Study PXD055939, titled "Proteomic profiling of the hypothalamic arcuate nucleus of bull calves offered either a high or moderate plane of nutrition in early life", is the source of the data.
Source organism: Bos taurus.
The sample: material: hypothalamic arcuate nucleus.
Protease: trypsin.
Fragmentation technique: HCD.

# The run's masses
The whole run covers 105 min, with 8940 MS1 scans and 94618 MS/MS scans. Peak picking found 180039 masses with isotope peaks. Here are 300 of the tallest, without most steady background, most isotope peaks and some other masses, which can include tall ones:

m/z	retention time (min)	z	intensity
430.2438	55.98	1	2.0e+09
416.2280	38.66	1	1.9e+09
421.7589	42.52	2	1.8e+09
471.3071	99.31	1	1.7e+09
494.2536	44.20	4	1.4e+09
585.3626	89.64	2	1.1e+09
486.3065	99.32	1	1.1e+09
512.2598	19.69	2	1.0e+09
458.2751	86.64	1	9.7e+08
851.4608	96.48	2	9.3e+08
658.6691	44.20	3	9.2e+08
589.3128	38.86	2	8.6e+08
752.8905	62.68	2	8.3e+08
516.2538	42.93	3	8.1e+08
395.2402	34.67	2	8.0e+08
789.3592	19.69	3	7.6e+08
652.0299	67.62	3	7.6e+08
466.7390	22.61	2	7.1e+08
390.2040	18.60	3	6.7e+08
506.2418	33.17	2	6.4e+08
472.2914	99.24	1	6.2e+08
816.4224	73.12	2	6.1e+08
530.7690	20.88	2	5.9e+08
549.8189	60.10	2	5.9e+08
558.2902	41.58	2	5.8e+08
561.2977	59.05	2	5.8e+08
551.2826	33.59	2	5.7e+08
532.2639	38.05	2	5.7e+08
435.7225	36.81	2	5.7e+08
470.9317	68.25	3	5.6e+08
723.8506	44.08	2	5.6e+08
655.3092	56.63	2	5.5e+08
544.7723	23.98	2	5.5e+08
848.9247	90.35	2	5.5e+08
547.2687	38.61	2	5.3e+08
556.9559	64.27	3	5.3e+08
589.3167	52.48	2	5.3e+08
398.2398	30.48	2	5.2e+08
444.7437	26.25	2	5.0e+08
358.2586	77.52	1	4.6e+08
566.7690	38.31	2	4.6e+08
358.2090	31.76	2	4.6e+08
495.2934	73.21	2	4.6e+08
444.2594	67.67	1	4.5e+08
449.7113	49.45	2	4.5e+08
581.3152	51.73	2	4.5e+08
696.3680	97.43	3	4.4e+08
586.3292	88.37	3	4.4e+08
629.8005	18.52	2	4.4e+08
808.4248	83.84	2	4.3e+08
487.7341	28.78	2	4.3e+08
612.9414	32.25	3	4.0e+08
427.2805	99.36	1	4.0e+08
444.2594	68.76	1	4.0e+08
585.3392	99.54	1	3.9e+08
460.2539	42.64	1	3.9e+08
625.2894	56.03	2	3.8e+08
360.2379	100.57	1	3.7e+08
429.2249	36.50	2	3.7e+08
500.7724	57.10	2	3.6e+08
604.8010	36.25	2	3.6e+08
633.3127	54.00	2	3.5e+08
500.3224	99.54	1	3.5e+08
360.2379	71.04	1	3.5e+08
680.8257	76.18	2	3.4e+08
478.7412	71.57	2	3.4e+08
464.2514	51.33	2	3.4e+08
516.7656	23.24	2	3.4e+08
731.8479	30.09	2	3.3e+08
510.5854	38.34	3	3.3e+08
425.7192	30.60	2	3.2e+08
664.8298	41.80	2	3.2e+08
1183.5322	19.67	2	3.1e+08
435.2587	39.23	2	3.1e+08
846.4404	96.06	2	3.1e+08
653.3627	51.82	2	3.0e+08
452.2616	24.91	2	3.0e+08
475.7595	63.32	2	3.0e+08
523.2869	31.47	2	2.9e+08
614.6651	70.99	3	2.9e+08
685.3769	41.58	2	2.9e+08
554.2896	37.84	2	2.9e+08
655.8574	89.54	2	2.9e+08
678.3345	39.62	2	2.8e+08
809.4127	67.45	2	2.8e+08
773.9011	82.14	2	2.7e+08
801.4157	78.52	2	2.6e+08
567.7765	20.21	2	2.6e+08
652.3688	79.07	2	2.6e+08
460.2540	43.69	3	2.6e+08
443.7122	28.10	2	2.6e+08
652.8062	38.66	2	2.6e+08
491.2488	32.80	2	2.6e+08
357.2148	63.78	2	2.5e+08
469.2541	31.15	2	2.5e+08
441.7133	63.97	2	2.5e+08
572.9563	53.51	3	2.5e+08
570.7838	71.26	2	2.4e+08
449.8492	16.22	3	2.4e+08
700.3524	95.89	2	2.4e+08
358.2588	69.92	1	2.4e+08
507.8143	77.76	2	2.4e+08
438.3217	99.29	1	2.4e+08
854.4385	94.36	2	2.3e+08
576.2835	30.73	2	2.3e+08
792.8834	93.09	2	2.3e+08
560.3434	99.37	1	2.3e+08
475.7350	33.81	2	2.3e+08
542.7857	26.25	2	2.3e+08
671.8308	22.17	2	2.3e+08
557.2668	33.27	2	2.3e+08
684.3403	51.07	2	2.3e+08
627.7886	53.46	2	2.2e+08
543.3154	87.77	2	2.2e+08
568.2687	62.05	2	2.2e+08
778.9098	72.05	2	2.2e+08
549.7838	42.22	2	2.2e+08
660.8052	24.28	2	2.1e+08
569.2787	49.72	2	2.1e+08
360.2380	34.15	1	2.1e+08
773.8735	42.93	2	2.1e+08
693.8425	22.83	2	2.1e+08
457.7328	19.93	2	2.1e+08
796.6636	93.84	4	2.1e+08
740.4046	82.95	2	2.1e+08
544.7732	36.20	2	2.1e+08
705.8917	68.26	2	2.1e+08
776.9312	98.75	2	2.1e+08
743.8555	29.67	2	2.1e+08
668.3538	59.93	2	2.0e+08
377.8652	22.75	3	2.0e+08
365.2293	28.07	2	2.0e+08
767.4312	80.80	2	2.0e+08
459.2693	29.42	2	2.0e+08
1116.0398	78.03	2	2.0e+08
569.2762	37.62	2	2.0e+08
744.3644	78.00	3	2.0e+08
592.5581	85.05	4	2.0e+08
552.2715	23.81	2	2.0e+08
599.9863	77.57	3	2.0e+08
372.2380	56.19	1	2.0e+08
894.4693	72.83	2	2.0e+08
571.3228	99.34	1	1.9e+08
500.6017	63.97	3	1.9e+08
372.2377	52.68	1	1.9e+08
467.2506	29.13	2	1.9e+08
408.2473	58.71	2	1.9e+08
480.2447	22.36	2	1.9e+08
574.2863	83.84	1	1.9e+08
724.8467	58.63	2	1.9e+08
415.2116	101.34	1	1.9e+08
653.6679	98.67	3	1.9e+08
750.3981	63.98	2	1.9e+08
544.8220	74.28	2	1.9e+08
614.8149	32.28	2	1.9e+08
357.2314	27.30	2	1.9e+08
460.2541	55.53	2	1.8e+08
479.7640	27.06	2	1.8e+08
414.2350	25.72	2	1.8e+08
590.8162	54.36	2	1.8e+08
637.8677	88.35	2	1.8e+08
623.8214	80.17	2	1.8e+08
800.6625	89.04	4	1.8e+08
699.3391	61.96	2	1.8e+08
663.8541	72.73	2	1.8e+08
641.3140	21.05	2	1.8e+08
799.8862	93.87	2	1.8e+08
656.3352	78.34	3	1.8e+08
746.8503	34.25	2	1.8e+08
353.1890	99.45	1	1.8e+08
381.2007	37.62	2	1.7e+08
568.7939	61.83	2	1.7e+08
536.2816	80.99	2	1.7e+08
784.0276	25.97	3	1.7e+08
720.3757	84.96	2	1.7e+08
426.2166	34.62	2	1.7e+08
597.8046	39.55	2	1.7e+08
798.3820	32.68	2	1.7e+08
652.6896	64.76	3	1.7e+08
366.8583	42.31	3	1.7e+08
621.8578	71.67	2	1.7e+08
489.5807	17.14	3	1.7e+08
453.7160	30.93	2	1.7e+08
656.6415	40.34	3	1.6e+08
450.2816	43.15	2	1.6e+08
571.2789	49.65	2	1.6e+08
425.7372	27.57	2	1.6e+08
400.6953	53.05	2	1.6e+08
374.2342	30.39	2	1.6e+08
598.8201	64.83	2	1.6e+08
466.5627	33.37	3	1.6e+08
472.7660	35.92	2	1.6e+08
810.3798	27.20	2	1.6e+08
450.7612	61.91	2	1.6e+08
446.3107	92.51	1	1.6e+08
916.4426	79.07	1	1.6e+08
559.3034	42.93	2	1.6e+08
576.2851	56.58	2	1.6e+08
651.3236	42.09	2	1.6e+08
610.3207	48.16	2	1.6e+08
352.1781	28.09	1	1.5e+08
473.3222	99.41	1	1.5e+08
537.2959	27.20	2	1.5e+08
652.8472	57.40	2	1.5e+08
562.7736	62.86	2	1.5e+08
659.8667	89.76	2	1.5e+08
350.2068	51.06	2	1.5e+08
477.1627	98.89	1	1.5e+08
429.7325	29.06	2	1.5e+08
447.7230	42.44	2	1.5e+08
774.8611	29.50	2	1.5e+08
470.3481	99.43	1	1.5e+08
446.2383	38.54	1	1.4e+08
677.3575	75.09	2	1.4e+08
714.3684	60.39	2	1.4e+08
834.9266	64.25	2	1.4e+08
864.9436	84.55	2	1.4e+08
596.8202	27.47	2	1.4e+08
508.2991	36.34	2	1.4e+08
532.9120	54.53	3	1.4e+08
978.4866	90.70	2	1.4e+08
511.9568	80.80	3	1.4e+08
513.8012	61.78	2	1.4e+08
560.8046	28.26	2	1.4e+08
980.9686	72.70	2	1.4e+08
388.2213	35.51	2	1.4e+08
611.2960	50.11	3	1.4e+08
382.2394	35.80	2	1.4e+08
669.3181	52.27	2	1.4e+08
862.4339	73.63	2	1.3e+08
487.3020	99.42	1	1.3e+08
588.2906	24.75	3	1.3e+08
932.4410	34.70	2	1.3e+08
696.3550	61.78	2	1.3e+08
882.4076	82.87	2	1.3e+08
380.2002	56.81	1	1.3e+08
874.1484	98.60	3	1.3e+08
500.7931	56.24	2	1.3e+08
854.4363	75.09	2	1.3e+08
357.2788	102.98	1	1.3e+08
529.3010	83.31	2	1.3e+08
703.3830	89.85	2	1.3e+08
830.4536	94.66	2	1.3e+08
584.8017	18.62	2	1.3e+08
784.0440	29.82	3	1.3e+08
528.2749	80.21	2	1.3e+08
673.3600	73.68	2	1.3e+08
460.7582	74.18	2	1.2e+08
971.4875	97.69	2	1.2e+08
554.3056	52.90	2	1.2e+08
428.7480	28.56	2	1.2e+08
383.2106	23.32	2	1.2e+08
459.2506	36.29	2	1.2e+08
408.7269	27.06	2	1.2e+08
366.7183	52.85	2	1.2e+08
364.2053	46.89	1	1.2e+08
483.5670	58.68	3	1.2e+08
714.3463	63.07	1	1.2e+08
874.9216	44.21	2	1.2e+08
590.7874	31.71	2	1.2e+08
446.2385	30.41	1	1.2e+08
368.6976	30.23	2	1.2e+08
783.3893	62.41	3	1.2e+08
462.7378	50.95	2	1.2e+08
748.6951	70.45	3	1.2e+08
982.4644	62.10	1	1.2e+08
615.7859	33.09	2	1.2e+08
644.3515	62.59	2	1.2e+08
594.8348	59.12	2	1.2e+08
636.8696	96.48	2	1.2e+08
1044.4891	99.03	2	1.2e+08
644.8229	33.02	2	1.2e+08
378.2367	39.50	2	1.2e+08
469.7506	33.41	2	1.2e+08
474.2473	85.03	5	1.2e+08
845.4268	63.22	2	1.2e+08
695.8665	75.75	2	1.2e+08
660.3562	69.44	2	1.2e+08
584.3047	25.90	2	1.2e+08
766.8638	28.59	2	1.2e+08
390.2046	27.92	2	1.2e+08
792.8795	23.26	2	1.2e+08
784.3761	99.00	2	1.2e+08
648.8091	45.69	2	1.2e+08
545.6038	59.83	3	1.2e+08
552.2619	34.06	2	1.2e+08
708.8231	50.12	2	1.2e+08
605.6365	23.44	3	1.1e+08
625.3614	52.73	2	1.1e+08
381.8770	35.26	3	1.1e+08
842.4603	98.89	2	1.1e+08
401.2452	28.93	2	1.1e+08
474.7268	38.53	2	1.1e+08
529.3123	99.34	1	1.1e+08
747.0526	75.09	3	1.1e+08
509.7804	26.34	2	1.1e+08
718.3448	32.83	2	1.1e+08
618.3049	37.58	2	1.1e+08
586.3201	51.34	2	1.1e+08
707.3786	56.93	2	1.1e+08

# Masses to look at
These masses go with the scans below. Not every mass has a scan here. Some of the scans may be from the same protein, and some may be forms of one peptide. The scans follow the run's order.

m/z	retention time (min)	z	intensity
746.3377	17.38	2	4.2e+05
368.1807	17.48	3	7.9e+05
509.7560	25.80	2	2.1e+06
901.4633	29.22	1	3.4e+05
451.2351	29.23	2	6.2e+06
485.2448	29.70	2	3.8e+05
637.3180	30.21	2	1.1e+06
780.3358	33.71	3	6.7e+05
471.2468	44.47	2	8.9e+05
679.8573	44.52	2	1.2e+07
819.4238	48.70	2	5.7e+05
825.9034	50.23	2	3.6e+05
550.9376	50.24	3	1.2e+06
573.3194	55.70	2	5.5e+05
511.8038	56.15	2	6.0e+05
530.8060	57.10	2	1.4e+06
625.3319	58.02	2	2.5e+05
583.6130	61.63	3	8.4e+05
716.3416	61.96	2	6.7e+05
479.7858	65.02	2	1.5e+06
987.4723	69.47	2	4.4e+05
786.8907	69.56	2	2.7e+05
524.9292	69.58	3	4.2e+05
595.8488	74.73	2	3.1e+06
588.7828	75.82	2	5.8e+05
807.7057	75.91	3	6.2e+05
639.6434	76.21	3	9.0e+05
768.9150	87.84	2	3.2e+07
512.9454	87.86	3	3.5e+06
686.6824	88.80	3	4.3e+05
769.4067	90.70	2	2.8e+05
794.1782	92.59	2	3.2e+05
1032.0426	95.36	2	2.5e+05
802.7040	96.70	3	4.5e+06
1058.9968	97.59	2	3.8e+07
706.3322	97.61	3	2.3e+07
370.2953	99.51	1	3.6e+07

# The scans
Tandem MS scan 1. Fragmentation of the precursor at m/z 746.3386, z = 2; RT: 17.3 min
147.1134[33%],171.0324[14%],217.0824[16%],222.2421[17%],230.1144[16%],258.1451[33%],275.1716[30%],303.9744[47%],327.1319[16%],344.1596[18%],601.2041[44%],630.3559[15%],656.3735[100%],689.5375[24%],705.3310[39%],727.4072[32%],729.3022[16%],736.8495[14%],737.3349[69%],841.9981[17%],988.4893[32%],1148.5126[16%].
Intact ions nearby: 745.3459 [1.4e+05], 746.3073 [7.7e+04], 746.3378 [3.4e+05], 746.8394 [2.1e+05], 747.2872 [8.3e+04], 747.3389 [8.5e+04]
Peak identities:
147.1134,y1
275.1716,y2
656.3735,y6
727.4072,y7
988.4893,y10
1148.5126,y11
230.1144,b2
344.1596,b4
258.1451,y2-NH3
327.1319,b4-NH3
601.2041,b7-NH3
737.3349,prec-H2O++
Call: QTGGC[+57.0215]GGM[+15.9949]APANVQK
Confidence in the match: 99%
Protein: Aminoacyl tRNA synthase complex-interacting multifunctional protein 2 (AIMP2, Q0II26)

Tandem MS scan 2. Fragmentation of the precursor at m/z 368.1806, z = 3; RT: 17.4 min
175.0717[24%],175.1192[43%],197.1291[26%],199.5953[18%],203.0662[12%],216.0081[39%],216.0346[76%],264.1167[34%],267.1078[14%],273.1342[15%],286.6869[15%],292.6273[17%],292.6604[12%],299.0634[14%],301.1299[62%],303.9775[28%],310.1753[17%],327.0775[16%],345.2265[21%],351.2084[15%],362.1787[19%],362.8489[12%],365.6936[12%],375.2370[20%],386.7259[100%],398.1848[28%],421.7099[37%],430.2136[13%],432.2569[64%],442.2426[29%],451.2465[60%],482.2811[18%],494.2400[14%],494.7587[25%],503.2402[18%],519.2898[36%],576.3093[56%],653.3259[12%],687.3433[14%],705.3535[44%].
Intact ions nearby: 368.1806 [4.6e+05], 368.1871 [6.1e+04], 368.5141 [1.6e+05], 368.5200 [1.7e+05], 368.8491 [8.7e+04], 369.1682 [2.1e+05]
Peak identities:
175.1192,y1
375.2370,y3
432.2569,y4
519.2898,y5
576.3093,y6
705.3535,y7
421.7099,y8++
503.2402,y9++
398.1848,b3
199.5953,b3++
264.1167,b4++
292.6273,b5++
687.3433,y7-H2O
494.2400,y9-H2O++
362.1787,prec-H2O+++
267.1078,int. HE
273.1342,int. YH-CO
301.1299,int. YH
Call: PYHEGSGSLR
Confidence in the match: 99%
Protein: Aminoacyl tRNA synthase complex-interacting multifunctional protein 2 (AIMP2, Q0II26)

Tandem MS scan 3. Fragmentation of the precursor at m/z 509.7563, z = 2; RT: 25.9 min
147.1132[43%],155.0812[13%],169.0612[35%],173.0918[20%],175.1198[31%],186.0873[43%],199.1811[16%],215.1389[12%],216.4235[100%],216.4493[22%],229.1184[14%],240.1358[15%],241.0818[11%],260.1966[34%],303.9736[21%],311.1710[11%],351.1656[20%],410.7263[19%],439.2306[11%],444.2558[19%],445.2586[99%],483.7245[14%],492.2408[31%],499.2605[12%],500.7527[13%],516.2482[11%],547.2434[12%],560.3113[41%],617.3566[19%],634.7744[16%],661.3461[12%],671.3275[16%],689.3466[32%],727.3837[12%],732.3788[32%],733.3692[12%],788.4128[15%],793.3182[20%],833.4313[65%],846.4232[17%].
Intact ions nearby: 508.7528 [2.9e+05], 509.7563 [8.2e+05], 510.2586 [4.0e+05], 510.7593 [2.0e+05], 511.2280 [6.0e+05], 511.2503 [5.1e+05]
Peak identities:
147.1132,y1
260.1966,y2
617.3566,y5
732.3788,y6
833.4313,y7
186.0873,b2
169.0612,b2-NH3
500.7527,prec-H2O++
Call: GQTDEEVLK
Confidence in the match: 99%
Protein: Transcription elongation factor A protein-like 4 (TCEAL4, A0AAA9TRF8)

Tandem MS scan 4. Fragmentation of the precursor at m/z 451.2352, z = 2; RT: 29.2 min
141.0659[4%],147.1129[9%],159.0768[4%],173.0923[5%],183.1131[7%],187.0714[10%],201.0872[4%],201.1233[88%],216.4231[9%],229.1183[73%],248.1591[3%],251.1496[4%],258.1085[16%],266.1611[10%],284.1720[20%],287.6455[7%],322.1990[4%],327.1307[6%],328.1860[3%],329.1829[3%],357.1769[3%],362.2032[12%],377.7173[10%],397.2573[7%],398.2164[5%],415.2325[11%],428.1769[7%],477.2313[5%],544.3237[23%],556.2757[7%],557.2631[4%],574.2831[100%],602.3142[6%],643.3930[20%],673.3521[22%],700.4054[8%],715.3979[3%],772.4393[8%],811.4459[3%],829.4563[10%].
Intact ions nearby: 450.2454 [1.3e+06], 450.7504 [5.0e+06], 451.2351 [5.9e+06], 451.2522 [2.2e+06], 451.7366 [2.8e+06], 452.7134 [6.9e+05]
Peak identities:
147.1129,y1
248.1591,y2
362.2032,y3
477.2313,y4
574.2831,y5
287.6455,y5++
673.3521,y6
229.1183,b2
328.1860,b3
556.2757,y5-H2O
201.1233,a2
327.1307,int. PDN
428.1769,int. PDNT
Call: DLVPDNTK
Confidence in the match: 99%
Protein: RNA transcription, translation and transport factor protein (RTRAF, Q3T0S7)

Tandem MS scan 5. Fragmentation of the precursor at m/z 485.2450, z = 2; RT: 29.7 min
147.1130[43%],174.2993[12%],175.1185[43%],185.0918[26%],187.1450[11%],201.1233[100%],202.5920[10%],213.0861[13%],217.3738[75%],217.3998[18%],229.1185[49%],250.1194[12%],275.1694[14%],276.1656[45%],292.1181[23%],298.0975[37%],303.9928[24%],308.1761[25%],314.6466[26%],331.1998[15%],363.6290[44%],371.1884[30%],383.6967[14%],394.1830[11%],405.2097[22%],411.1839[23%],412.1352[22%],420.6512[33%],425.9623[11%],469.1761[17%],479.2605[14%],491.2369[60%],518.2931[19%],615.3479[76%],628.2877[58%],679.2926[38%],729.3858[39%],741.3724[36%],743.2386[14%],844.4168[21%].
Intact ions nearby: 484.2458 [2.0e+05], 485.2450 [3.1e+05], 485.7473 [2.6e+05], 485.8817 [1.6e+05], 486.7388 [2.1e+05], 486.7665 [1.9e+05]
Peak identities:
147.1130,y1
331.1998,y3
491.2369,y4
628.2877,y5
314.6466,y5++
741.3724,y6
371.1884,y6++
229.1185,b2
479.2605,b4
201.1233,a2
411.1839,int. LHC[+57.0215]
Call: DLLHC[+57.0215]PSK
Confidence in the match: 99%
Protein: Autophagy protein 5 (ATG5, Q3MQ24)

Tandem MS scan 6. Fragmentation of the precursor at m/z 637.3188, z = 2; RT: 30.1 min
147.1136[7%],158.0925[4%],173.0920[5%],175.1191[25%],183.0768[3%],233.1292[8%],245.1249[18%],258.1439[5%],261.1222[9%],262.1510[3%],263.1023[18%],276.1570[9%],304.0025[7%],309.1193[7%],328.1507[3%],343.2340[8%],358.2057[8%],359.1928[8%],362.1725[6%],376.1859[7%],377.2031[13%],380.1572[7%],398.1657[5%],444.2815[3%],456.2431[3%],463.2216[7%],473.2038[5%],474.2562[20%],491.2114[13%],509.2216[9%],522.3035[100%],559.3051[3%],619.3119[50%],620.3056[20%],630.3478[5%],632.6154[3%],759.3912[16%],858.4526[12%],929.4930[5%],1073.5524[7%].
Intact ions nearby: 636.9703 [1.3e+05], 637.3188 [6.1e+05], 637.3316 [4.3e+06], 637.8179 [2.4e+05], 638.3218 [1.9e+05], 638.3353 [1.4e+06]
Peak identities:
147.1136,y1
343.2340,y3
444.2815,y4
559.3051,y5
630.3478,y6
759.3912,y7
858.4526,y8
929.4930,y9
1073.5524,y11
456.2431,y9-H2O++
183.0768,b2-H2O
398.1657,b5-H2O
173.0920,a2
Call: EAGSAVEADTPVK
Confidence in the match: 99%
Protein: Chondroitin sulfate proteoglycan 5 (CSPG5, Q0VCM1)

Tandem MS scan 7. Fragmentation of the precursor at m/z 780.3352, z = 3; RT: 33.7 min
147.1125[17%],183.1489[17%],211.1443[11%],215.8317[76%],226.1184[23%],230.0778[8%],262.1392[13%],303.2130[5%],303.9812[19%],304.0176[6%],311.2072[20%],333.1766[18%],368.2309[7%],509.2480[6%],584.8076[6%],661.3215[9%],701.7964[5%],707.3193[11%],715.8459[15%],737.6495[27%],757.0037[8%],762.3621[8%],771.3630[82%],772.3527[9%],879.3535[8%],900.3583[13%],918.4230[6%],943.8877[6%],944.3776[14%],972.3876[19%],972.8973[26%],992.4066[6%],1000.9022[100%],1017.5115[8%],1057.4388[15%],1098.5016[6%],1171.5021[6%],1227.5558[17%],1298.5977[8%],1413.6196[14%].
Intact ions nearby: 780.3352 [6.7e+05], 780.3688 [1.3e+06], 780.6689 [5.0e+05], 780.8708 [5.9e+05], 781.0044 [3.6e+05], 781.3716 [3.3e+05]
Peak identities:
147.1125,y1
303.2130,y2
918.4230,y9
900.3583,y16++
943.8877,y17++
972.3876,y18++
1000.9022,y19++
1057.4388,y20++
737.6495,y21+++
226.1184,b3
771.3630,y8-H2O
701.7964,y13-H2O++
772.3527,b9-H2O
183.1489,int. PL-CO
211.1443,int. PL
972.8973,y18++ 13C
Call: AGPLGGSSYEEEEDEEGGGGERK
Confidence in the match: 90%
Protein: Nectin-1 (NECTIN1, A0AAA9SIV1)

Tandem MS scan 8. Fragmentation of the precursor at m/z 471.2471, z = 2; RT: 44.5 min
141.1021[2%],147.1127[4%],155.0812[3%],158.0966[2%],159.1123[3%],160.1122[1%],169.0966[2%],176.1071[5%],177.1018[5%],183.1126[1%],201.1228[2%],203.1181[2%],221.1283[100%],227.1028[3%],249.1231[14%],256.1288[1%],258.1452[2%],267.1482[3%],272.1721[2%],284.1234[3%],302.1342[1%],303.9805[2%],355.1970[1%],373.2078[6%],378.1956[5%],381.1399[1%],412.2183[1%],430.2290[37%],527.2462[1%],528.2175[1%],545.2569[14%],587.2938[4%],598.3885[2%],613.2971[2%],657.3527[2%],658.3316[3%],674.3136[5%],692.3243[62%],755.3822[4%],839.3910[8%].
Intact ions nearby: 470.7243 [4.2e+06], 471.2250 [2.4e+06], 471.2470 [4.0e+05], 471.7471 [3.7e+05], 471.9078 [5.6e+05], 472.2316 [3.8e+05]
Peak identities:
272.1721,y2
587.2938,y4
658.3316,y5
755.3822,y6
378.1956,y6++
355.1970,b4
169.0966,b2-H2O
159.1123,a2
Call: SVPAWEPR
Confidence in the match: 90%
Protein: Chondroitin sulfate proteoglycan 5 (CSPG5, Q0VCM1)

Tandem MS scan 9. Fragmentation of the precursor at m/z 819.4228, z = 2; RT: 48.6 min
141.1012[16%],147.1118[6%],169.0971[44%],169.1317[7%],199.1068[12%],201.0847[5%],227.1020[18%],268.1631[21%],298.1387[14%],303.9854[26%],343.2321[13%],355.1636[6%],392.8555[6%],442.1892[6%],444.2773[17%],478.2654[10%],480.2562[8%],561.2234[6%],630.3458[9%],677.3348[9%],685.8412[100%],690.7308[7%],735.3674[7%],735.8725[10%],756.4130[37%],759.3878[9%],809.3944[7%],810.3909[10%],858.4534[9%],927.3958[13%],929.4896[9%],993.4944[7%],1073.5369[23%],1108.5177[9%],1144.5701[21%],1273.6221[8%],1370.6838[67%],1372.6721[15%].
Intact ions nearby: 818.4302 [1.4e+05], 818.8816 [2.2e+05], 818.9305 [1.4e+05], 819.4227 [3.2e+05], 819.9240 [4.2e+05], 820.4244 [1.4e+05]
Against scan 6, the neutral mass is about 364.21 Da heavier. Shared peaks include scan 6's y1, y3, y4, y6, y7, y8, y9 and y11.
Peak identities:
147.1118,y1
343.2321,y3
444.2773,y4
630.3458,y6
759.3878,y7
858.4534,y8
929.4896,y9
1073.5369,y11
1144.5701,y12
1273.6221,y13
1370.6838,y14
685.8412,y14++
735.3674,y15++
169.0971,b2
268.1631,b3
677.3348,y14-NH3++
141.1012,a2
199.1068,int. TP
201.0847,int. EA
227.1020,int. PE
298.1387,int. PEA
442.1892,int. PEAGS
735.8725,y15++ 13C
Call: APVPEAGSAVEADTPVK
Confidence in the match: 99%
Protein: Chondroitin sulfate proteoglycan 5 (CSPG5, Q0VCM1)

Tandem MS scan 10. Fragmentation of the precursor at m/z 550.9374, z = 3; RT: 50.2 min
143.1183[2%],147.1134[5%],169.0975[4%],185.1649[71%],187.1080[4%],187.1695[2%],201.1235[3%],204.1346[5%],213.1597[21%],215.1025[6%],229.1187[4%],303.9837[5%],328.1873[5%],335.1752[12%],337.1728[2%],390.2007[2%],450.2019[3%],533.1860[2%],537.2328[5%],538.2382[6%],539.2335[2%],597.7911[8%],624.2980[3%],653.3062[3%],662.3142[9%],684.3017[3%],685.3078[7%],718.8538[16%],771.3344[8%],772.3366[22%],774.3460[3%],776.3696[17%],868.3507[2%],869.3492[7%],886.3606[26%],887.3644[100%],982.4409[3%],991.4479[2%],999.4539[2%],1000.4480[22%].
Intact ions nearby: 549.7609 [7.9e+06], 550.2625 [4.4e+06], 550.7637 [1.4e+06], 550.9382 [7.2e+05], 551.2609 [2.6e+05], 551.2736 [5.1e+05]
Peak identities:
147.1134,y1
204.1346,y2
390.2007,y4
624.2980,y6
597.7911,y11++
662.3142,y12++
718.8538,y13++
776.3696,y14++
215.1025,b2
328.1873,b3
653.3062,y12-H2O++
187.1080,a2
Call: VDLEGEREVSFGEGK
Confidence in the match: 99%
Protein: a variant or close relative of Ras-related protein Rap-2c (RAP2C, Q08DI5)

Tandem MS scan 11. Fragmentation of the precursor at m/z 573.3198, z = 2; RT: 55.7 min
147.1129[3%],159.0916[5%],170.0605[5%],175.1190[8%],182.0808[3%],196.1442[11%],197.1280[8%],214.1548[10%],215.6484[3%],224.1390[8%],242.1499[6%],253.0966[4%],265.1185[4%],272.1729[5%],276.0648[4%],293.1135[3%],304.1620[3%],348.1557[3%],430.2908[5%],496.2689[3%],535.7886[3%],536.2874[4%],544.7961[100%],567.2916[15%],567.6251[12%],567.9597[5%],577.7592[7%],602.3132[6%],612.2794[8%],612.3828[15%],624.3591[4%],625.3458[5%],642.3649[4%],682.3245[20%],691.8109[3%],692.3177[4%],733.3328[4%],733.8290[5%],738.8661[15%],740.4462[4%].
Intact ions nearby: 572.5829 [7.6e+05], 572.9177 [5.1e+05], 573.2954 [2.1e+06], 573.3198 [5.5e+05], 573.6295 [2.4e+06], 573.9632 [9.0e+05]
Peak identities:
175.1190,y1
612.3828,y5
740.4462,y6
293.1135,b2
265.1185,a2
Call: EYIQPVQLR
Confidence in the match: 90%
Protein: SOS Ras/Rac guanine nucleotide exchange factor 1 (SOS1, A0AAA9TIR9)

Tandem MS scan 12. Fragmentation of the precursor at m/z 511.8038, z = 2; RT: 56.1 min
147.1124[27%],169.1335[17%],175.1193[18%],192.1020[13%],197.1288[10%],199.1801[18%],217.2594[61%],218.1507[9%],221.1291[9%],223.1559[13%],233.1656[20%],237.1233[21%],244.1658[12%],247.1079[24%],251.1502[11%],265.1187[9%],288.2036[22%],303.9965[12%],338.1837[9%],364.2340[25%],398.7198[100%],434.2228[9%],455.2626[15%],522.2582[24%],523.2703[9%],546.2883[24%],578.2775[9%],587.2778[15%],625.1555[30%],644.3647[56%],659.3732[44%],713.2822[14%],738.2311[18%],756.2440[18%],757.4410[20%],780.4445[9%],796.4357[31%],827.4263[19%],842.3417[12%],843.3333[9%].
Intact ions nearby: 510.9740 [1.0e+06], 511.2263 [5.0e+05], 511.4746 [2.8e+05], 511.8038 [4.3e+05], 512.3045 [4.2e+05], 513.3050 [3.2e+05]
Peak identities:
175.1193,y1
288.2036,y2
546.2883,y4
659.3732,y5
796.4357,y6
398.7198,y6++
455.2626,y7++
364.2340,b3
199.1801,a2
Call: LLHIEELR
Confidence in the match: 99%
Protein: RNA transcription, translation and transport factor protein (RTRAF, Q3T0S7)

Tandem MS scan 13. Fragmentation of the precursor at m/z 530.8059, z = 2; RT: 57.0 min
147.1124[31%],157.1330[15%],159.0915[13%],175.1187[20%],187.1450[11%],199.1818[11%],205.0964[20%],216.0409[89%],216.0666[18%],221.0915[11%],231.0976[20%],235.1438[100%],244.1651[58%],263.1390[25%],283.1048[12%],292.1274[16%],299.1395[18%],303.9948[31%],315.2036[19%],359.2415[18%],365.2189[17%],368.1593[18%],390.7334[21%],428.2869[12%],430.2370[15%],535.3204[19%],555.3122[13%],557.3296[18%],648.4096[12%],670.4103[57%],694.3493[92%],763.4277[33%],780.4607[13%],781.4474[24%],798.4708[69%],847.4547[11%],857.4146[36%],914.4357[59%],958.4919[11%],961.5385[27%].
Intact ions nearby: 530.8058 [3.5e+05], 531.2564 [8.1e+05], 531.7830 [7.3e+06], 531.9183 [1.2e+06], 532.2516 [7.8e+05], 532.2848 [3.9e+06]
Peak identities:
147.1124,y1
244.1651,y2
315.2036,y3
428.2869,y4
557.3296,y5
670.4103,y6
798.4708,y7
961.5385,y8
263.1390,b2
780.4607,y7-H2O
781.4474,y7-NH3
390.7334,y7-H2O++
235.1438,a2
292.1274,int. YQ
Call: VYQIELAPK
Confidence in the match: 99%
Protein: Serine/threonine-protein kinase MRCK beta (CDC42BPB, E1BP72)
Likely also present: FGYYGDALR, 2+, precursor 531.26. Ions: y1 175.1187, b2 205.0964, y3 359.2415, b3 368.1593, y6 694.3493, y7 857.4146, y8 914.4357

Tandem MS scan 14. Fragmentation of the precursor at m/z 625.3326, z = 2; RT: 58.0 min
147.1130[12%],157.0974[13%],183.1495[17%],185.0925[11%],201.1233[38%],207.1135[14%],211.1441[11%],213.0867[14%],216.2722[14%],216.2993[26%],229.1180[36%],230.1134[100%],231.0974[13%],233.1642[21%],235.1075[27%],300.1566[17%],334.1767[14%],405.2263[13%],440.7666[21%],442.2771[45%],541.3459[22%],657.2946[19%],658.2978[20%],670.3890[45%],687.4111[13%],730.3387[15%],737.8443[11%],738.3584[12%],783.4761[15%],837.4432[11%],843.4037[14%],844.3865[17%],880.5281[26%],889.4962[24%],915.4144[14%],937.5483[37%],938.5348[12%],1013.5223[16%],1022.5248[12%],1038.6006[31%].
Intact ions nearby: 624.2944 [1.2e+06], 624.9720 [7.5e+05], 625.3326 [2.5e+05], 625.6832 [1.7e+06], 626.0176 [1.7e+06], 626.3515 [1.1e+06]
Peak identities:
687.4111,y6
1022.5248,y9
670.3890,y6-NH3
Call: LNGDYAQLSLR
Confidence in the match: 60%
Protein: Cadherin-4 (CDH4, F1MW29), if the peptide is right

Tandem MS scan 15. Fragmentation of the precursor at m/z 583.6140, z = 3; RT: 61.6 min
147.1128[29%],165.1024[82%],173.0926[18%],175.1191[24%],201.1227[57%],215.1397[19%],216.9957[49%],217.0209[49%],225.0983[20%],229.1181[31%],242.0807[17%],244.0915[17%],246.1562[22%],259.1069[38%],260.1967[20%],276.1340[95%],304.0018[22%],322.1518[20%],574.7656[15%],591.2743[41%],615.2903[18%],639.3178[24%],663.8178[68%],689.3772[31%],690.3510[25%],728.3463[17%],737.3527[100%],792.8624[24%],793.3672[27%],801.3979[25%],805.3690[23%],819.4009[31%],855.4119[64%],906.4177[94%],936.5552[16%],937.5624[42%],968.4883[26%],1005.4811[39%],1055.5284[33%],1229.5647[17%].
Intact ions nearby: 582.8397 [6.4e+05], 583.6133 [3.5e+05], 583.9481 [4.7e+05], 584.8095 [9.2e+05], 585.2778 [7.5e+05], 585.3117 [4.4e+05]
Peak identities:
175.1191,y1
246.1562,y2
591.2743,y5
805.3690,y7
906.4177,y8
1005.4811,y9
615.2903,y11++
663.8178,y12++
737.3527,y13++
276.1340,b2
728.3463,y13-H2O++
792.8624,y14-NH3++
259.1069,b2-NH3
201.1227,int. VT
225.0983,int. SH
322.1518,int. PSH
793.3672,y14-NH3++ 13C
Call: FQFPSHVTDVSEEAR
Confidence in the match: 99%
Protein: Serine/threonine-protein kinase MRCK beta (CDC42BPB, E1BP72)

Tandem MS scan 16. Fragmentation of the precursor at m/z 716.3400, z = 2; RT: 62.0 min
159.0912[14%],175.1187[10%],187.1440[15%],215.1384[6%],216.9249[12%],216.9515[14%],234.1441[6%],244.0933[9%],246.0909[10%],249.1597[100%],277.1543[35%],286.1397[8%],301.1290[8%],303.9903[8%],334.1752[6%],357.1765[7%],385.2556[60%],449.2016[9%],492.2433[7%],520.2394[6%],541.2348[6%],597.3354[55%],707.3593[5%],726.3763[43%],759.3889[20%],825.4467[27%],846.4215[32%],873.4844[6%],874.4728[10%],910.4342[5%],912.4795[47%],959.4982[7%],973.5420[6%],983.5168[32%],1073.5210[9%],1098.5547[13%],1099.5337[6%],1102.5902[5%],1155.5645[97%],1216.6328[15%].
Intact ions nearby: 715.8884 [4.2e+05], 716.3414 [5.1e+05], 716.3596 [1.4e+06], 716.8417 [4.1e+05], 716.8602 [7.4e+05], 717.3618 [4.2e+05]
Peak identities:
234.1441,y2
759.3889,y7
846.4215,y8
959.4982,y9
159.0912,immonium W
Call: GDWNLSPDAEISK
Confidence in the match: 90%
Protein: D-aspartate oxidase (DDO, P31228)
Likely also present: YLGDASVEPDPLR, 2+, precursor 716.36. Ions: y1 175.1187, b2 277.1543, b3 334.1752, y3 385.2556, b4 449.2016, b5 520.2394, y5 597.3354, y6 726.3763, y7 825.4467, y8 912.4795, y9 983.5168, y11 1155.5645

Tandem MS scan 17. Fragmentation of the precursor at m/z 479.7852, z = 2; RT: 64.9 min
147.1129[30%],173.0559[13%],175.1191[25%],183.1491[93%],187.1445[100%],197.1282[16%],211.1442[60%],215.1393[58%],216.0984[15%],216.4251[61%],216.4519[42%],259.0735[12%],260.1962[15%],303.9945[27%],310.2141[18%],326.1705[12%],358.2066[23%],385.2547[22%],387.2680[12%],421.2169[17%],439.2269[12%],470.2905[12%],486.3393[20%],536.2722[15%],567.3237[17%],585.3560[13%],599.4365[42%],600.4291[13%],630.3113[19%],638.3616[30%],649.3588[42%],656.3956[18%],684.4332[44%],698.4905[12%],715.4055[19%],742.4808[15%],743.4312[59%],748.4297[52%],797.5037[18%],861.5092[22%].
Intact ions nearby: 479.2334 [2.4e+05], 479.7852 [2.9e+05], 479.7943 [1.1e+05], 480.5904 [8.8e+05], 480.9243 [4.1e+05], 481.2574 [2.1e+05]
Peak identities:
147.1129,y1
260.1962,y2
536.2722,y4
649.3588,y5
748.4297,y6
861.5092,y7
211.1442,b2
310.2141,b3
684.4332,y6-CH4SO
183.1491,a2
Call: PLVLEM[+15.9949]LK
Confidence in the match: 99%
Protein: Probable N-acetyltransferase 14 (NAT14, Q3MHZ1)

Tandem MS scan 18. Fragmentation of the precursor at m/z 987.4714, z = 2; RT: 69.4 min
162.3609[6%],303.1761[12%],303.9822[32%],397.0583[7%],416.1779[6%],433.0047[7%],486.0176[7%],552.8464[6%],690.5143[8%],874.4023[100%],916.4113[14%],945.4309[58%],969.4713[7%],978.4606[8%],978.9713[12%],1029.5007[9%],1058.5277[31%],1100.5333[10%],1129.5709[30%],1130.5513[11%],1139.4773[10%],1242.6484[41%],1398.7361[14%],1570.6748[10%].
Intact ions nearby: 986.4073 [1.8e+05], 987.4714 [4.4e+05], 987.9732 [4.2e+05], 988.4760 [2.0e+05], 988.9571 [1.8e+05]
Peak identities:
303.1761,y3
874.4023,y10
945.4309,y11
1058.5277,y12
1129.5709,y13
1242.6484,y14
1398.7361,y16
416.1779,b5
916.4113,b10
1029.5007,b11
1100.5333,b12
978.4606,prec-H2O++
978.9713,prec-NH3++
Call: GSGDVC[+57.0215]GVLALAPGSSAGDGAR
Confidence in the match: 90%
Protein: Probable N-acetyltransferase 14 (NAT14, Q3MHZ1)

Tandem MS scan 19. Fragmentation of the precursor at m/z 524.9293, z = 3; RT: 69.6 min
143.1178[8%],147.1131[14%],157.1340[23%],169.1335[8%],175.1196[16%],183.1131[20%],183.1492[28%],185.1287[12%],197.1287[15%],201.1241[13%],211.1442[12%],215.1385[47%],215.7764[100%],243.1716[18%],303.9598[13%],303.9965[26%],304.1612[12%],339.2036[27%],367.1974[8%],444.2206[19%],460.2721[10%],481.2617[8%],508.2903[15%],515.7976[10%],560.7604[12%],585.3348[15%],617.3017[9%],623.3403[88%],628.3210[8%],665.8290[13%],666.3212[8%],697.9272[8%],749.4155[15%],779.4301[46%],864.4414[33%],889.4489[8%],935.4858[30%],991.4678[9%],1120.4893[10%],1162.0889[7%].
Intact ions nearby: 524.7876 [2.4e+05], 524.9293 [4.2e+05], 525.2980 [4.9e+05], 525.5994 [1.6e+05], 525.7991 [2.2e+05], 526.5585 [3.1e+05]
Peak identities:
147.1131,y1
991.4678,y9
560.7604,y10++
617.3017,y11++
665.8290,y12++
444.2206,y12+++
628.3210,y6-CH4SO
215.1385,a2
Call: EIPIEGLEFM[+15.9949]GHGK
Confidence in the match: 90%
Protein: TP53 regulated inhibitor of apoptosis 1 (TRIAP1, Q0P5E1)

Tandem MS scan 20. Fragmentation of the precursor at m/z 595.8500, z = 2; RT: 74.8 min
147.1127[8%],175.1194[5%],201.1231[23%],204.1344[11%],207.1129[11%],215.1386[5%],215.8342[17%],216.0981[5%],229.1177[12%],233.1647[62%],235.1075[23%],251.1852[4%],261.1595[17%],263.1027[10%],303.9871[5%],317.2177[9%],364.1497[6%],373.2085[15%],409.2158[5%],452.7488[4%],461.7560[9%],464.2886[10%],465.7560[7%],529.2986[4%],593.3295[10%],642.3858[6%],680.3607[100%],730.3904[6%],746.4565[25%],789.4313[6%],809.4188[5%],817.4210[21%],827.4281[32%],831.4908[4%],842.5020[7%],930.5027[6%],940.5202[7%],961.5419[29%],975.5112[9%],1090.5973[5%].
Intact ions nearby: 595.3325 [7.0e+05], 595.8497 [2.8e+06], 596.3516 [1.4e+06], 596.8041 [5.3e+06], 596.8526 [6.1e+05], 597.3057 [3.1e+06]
Peak identities: no assignments
Call: no confident match
Some peaks fit a peptide that may have been co-isolated: DFISHFEGLK, 2+, precursor 596.80. Ions: y1 147.1127, b2 263.1027, y3 317.2177, y5 593.3295, y6 730.3904, y7 817.4210, y8 930.5027

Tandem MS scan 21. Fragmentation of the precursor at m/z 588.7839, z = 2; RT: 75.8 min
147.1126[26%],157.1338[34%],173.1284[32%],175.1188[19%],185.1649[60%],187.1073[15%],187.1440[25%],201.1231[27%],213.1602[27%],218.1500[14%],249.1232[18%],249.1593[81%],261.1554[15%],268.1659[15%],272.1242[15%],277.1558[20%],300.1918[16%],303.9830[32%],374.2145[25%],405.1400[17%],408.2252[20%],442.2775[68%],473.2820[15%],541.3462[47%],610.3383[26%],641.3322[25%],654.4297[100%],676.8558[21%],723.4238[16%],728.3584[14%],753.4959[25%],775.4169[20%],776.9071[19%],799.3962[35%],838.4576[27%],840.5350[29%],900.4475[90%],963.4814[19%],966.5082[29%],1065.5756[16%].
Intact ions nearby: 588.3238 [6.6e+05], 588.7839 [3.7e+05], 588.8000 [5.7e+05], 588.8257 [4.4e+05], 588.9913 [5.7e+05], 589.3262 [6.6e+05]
Peak identities:
147.1126,y1
261.1554,y2
408.2252,y3
799.3962,y6
900.4475,y7
249.1232,a2
Call: EFTDYLFNK
Confidence in the match: 99%
Protein: SOS Ras/Rac guanine nucleotide exchange factor 1 (SOS1, A0AAA9TIR9)
Likely also present: LVSLASEVQDLHVAQR, 3+, precursor 588.99. Ions: y1 175.1188, b2 213.1602, b3 300.1918, y3 374.2145, y4 473.2820, y5 610.3383, y6 723.4238, y7 838.4576, y8 966.5082, y9 1065.5756

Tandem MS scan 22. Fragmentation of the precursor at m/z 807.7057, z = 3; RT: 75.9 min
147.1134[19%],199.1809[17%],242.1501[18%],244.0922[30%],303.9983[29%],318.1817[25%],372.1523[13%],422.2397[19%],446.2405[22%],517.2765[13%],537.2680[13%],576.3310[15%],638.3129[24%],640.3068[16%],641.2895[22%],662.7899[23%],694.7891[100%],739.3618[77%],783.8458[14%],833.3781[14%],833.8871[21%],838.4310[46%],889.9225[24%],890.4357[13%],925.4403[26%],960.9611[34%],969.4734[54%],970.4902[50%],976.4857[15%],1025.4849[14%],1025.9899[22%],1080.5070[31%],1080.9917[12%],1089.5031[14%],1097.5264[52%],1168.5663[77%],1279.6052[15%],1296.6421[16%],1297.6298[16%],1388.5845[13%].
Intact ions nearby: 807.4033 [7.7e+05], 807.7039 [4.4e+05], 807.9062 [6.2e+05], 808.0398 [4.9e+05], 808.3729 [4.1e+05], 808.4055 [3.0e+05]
Peak identities:
147.1134,y1
576.3310,y4
976.4857,y8
783.8458,y13++
833.3781,y14++
889.9225,y15++
925.4403,y16++
960.9611,y17++
1025.4849,y18++
1089.5031,y19++
244.0922,b2
372.1523,b3
1080.5070,y19-H2O++
1080.9917,y19-NH3++
833.8871,y14++ 13C
1025.9899,y18++ 13C
Call: DQQEAALVDM[+15.9949]VNDGVEDLRC[+57.0215]K
Confidence in the match: 99%
Protein: Glutathione S-transferase P (GSTP1, P28801)
Likely also present: FGIQAQMVTTDFQK, 2+, precursor 807.40. Ions: b3 318.1817, y3 422.2397, b4 446.2405, b5 517.2765, y4 537.2680, y5 638.3129, y6 739.3618, y7 838.4310, y8 969.4734, y9 1097.5264, y10 1168.5663

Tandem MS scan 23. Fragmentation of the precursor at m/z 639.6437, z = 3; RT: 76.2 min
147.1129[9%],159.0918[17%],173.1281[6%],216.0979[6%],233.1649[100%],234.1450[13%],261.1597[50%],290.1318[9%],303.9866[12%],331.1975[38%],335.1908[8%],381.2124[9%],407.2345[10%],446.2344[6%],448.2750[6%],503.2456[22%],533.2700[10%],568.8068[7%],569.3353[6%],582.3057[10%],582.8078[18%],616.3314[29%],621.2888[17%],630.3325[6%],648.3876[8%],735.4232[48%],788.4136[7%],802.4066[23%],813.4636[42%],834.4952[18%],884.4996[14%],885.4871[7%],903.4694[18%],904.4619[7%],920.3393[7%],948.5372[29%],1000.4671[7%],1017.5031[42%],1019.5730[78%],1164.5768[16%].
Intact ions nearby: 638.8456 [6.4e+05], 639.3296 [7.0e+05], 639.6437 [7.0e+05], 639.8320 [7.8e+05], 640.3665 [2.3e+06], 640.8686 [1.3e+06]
Peak identities:
147.1129,y1
569.3353,y5
813.4636,y7
407.2345,y7++
884.4996,y8
920.3393,b7
290.1318,a2
159.0918,immonium W
Call: WMQAC[+57.0215]ENLAPFHTALK
Confidence in the match: 90%
Protein: Aminoacyl tRNA synthase complex-interacting multifunctional protein 2 (AIMP2, Q0II26)
Likely also present: IFNTWLGDPSK, 2+, precursor 639.33. Ions: y2 234.1450, b2 261.1597, y3 331.1975, y5 503.2456, y6 616.3314, y7 802.4066, y9 1017.5031, y10 1164.5768

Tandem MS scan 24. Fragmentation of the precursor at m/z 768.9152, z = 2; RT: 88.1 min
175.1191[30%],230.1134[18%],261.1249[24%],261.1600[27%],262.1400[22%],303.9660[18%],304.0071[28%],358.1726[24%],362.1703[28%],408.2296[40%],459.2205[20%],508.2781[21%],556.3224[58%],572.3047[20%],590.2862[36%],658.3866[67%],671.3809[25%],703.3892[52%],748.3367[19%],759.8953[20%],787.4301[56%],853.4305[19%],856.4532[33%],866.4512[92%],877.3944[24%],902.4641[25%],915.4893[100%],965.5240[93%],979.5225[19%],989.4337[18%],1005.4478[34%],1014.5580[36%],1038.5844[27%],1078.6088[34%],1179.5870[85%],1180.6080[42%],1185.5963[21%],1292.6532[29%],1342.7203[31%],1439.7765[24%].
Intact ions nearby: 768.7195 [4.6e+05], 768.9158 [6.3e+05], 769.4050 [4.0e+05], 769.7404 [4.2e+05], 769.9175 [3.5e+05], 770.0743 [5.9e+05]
Peak identities:
175.1191,y1
556.3224,y5
703.3892,y6
866.4512,y7
965.5240,y8
1078.6088,y9
1342.7203,y11
1439.7765,y12
358.1726,b3
459.2205,b4
572.3047,b5
671.3809,b6
362.1703,int. PYT
Call: PPYTIVYFPVQGR
Confidence in the match: 99%
Protein: Glutathione S-transferase P (GSTP1, P28801)

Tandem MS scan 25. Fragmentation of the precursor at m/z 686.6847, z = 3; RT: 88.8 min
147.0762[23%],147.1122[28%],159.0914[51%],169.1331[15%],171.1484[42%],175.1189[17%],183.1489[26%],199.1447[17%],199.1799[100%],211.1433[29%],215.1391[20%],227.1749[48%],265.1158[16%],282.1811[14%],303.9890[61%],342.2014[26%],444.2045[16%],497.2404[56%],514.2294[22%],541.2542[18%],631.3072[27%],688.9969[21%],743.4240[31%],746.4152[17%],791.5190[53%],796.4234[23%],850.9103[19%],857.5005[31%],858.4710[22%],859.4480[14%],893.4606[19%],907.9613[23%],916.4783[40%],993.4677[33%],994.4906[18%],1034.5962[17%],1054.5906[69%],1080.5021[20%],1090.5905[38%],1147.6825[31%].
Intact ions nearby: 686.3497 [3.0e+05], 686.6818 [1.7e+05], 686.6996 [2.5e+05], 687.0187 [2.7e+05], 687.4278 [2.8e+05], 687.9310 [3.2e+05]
Peak identities: no assignments
Call: unidentified

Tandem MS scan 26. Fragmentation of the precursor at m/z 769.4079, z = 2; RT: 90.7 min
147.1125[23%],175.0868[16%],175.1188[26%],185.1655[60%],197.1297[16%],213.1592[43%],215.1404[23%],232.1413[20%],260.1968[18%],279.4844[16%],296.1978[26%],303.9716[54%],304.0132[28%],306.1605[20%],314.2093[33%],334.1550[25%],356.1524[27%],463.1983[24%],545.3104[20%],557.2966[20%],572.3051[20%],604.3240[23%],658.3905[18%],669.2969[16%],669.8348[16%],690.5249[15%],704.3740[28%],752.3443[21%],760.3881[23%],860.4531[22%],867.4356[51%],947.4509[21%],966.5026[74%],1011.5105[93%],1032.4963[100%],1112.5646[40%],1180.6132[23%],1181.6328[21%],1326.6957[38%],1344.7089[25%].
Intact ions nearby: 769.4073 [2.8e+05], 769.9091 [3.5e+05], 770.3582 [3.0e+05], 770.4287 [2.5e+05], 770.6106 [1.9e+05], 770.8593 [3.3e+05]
Against scan 24, the neutral mass is about 0.99 Da heavier. Recurring here: scan 24's b5 and y1. Shifted by that mass: that scan's y5 to 557.2966, y6 to 704.3740, y7 to 867.4356, y8 to 966.5026.
Peak identities:
175.1188,y1
232.1413,y2
557.2966,y5
704.3740,y6
867.4356,y7
966.5026,y8
1180.6132,y10
572.3051,b5
1326.6957,y11-NH3
760.3881,prec-H2O++
296.1978,int. TIV-H2O
314.2093,int. TIV
Call: PPYTIVYFPVQ[+0.9840]GR
Confidence in the match: 95%
Protein: Glutathione S-transferase P (GSTP1, P28801)

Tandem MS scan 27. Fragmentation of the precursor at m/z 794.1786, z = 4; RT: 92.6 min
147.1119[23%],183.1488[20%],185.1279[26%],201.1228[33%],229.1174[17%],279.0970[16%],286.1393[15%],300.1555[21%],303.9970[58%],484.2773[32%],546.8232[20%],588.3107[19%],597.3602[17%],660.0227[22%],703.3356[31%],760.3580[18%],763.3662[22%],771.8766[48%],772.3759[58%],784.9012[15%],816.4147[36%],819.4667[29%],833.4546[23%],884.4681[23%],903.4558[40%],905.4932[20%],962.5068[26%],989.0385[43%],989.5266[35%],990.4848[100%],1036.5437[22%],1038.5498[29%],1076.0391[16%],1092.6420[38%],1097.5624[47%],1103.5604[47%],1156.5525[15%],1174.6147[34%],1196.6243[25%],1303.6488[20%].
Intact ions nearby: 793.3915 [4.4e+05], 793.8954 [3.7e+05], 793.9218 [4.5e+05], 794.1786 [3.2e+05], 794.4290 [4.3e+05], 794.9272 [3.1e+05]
Peak identities:
147.1119,y1
1092.6420,y10
546.8232,y10++
833.4546,y16++
989.0385,y19++
1038.5498,y20++
819.4667,b8
1097.5624,b10
1196.6243,b11
Call: VLHLEAGVYDVPITVTDSGNPPLSHTSIIK picked at isotope +1
Confidence in the match: 60%
Protein: Cadherin-4 (CDH4, F1MW29), if the peptide is right

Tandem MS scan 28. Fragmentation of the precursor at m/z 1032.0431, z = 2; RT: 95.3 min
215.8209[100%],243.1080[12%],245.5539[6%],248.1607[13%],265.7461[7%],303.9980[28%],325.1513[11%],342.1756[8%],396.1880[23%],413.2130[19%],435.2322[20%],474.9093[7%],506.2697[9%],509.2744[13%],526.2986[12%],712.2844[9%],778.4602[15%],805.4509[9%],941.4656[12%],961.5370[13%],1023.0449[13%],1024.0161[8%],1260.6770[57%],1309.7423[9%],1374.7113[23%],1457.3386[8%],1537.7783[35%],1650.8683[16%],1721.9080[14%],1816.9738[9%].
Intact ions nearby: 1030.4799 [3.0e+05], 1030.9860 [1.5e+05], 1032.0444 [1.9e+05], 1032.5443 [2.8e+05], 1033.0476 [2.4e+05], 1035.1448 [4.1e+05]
Peak identities:
435.2322,y3
506.2697,y4
805.4509,y7
961.5370,y9
1260.6770,y12
1374.7113,y13
1537.7783,y14
1650.8683,y15
1721.9080,y16
243.1080,b2
342.1756,b3
413.2130,b4
526.2986,b5
325.1513,b3-NH3
396.1880,b4-NH3
509.2744,b5-NH3
1023.0449,prec-H2O++
Call: QNVAIYNPAMGVSVLAPYR
Confidence in the match: 99%
Protein: Nectin-1 (NECTIN1, A0AAA9SIV1)

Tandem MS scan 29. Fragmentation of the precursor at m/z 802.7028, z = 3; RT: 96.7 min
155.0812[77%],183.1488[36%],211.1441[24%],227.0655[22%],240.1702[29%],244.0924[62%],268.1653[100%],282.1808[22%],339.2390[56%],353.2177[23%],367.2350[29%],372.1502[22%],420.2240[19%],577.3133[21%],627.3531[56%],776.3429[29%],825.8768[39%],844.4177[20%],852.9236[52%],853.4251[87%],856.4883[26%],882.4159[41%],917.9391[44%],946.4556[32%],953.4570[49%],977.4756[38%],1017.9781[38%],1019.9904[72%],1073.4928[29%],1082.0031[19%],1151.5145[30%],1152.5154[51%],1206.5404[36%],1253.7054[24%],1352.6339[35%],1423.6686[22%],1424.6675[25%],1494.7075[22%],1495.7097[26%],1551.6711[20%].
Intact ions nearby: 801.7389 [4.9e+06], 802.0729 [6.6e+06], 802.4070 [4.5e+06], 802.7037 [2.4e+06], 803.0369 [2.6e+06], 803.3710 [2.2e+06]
Peak identities: no assignments
Call: unassigned

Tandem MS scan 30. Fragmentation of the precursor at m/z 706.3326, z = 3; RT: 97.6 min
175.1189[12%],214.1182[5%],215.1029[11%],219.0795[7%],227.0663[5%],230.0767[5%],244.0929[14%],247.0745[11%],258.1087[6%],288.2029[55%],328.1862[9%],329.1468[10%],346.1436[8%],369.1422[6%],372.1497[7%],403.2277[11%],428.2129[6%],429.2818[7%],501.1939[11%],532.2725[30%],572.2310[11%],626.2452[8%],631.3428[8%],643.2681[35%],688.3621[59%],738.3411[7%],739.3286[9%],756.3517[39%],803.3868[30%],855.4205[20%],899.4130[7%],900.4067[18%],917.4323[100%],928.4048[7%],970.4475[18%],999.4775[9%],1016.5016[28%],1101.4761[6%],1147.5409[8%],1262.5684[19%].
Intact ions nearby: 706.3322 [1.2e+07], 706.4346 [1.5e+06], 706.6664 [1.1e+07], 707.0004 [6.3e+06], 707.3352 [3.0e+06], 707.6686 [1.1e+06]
Peak identities:
175.1189,y1
288.2029,y2
403.2277,y3
532.2725,y4
631.3428,y5
688.3621,y6
803.3868,y7
917.4323,y8
1016.5016,y9
1147.5409,y10
1262.5684,y11
244.0929,b2
372.1497,b3
501.1939,b4
572.2310,b5
643.2681,b6
756.3517,b7
855.4205,b8
970.4475,b9
899.4130,y8-H2O
900.4067,y8-NH3
999.4775,y9-NH3
227.0663,b2-NH3
626.2452,b6-NH3
738.3411,b7-H2O
739.3286,b7-NH3
214.1182,int. VN
215.1029,int. VD
219.0795,int. DM-CO
230.0767,int. ND
247.0745,int. DM
258.1087,int. QE
328.1862,int. LVD
329.1468,int. QEA
346.1436,int. VDM
Call: DQQEAALVDMVNDGVEDLR
Confidence in the match: 99%
Protein: Glutathione S-transferase P (GSTP1, P28801)

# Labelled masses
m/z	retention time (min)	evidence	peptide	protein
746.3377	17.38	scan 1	QTGGC[+57.0215]GGM[+15.9949]APANVQK	AIMP2
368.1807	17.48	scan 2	PYHEGSGSLR	AIMP2
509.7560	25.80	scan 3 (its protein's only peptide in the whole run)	GQTDEEVLK	TCEAL4 (rests on one peptide)
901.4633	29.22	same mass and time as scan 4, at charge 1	DLVPDNTK	RTRAF
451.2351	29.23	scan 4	DLVPDNTK	RTRAF
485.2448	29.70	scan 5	DLLHC[+57.0215]PSK	ATG5
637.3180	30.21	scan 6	EAGSAVEADTPVK	CSPG5
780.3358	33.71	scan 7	AGPLGGSSYEEEEDEEGGGGERK	NECTIN1
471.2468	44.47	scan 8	SVPAWEPR	CSPG5
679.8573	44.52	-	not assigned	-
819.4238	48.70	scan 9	APVPEAGSAVEADTPVK	CSPG5
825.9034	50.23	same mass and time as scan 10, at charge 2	VDLEGEREVSFGEGK	a variant or close relative of RAP2C
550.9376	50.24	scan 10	VDLEGEREVSFGEGK	a variant or close relative of RAP2C
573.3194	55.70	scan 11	EYIQPVQLR	SOS1
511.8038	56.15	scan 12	LLHIEELR	RTRAF
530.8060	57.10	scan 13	VYQIELAPK	CDC42BPB
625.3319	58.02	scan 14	LNGDYAQLSLR (uncertain)	CDH4, if the peptide is right
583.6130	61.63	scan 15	FQFPSHVTDVSEEAR	CDC42BPB
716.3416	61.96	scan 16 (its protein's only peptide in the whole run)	GDWNLSPDAEISK	DDO (rests on one peptide)
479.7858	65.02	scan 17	PLVLEM[+15.9949]LK	NAT14
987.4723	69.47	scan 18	GSGDVC[+57.0215]GVLALAPGSSAGDGAR	NAT14
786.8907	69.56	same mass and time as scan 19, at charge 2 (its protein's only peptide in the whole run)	EIPIEGLEFM[+15.9949]GHGK	TRIAP1 (rests on one peptide)
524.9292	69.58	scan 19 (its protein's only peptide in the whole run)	EIPIEGLEFM[+15.9949]GHGK	TRIAP1 (rests on one peptide)
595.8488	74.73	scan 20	not assigned	-
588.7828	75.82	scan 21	EFTDYLFNK	SOS1
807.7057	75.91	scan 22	DQQEAALVDM[+15.9949]VNDGVEDLRC[+57.0215]K	GSTP1
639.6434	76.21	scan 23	WMQAC[+57.0215]ENLAPFHTALK	AIMP2
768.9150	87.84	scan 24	PPYTIVYFPVQGR	GSTP1
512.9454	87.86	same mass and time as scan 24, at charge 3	PPYTIVYFPVQGR	GSTP1
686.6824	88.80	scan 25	not assigned	-
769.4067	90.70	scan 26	PPYTIVYFPVQ[+0.9840]GR	GSTP1
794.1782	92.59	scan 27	VLHLEAGVYDVPITVTDSGNPPLSHTSIIK picked at isotope +1 (uncertain)	CDH4, if the peptide is right
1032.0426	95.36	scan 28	QNVAIYNPAMGVSVLAPYR	NECTIN1
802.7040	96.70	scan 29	not assigned	-
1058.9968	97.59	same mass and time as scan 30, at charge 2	DQQEAALVDMVNDGVEDLR	GSTP1
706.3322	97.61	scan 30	DQQEAALVDMVNDGVEDLR	GSTP1
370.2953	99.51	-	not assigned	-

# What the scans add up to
- Scans 1, 2 and 23: 3 peptides of Aminoacyl tRNA synthase complex-interacting multifunctional protein 2 (AIMP2, Q0II26). These scans cover residues 8-17 and 287-317 of its 320 residues.
- Scans 4 and 12: 2 peptides of RNA transcription, translation and transport factor protein (RTRAF, Q3T0S7). These scans cover residues 102-109 and 207-214 of its 245 residues.
- Scans 6, 8 and 9: 3 peptides of Chondroitin sulfate proteoglycan 5 (CSPG5, Q0VCM1). These scans cover residues 31-55 of its 544 residues.
- Scans 7 and 28: 2 peptides of Nectin-1 (NECTIN1, A0AAA9SIV1). These scans cover residues 76-94 and 428-450 of its 515 residues.
- Scans 11 and 21: 2 peptides of SOS Ras/Rac guanine nucleotide exchange factor 1 (SOS1, A0AAA9TIR9). These scans cover residues 680-688 and 1004-1012 of its 1333 residues.
- Scans 13 and 15: 2 peptides of Serine/threonine-protein kinase MRCK beta (CDC42BPB, E1BP72). These scans cover residues 300-314 and 1282-1290 of its 1712 residues.
- Scans 17 and 18: 2 peptides of Probable N-acetyltransferase 14 (NAT14, Q3MHZ1). These scans cover residues 17-24 and 103-124 of its 206 residues.
- Scans 22, 24, 26 and 30: 3 peptides of Glutathione S-transferase P (GSTP1, P28801). These scans cover residues 2-14 and 83-103 of its 210 residues.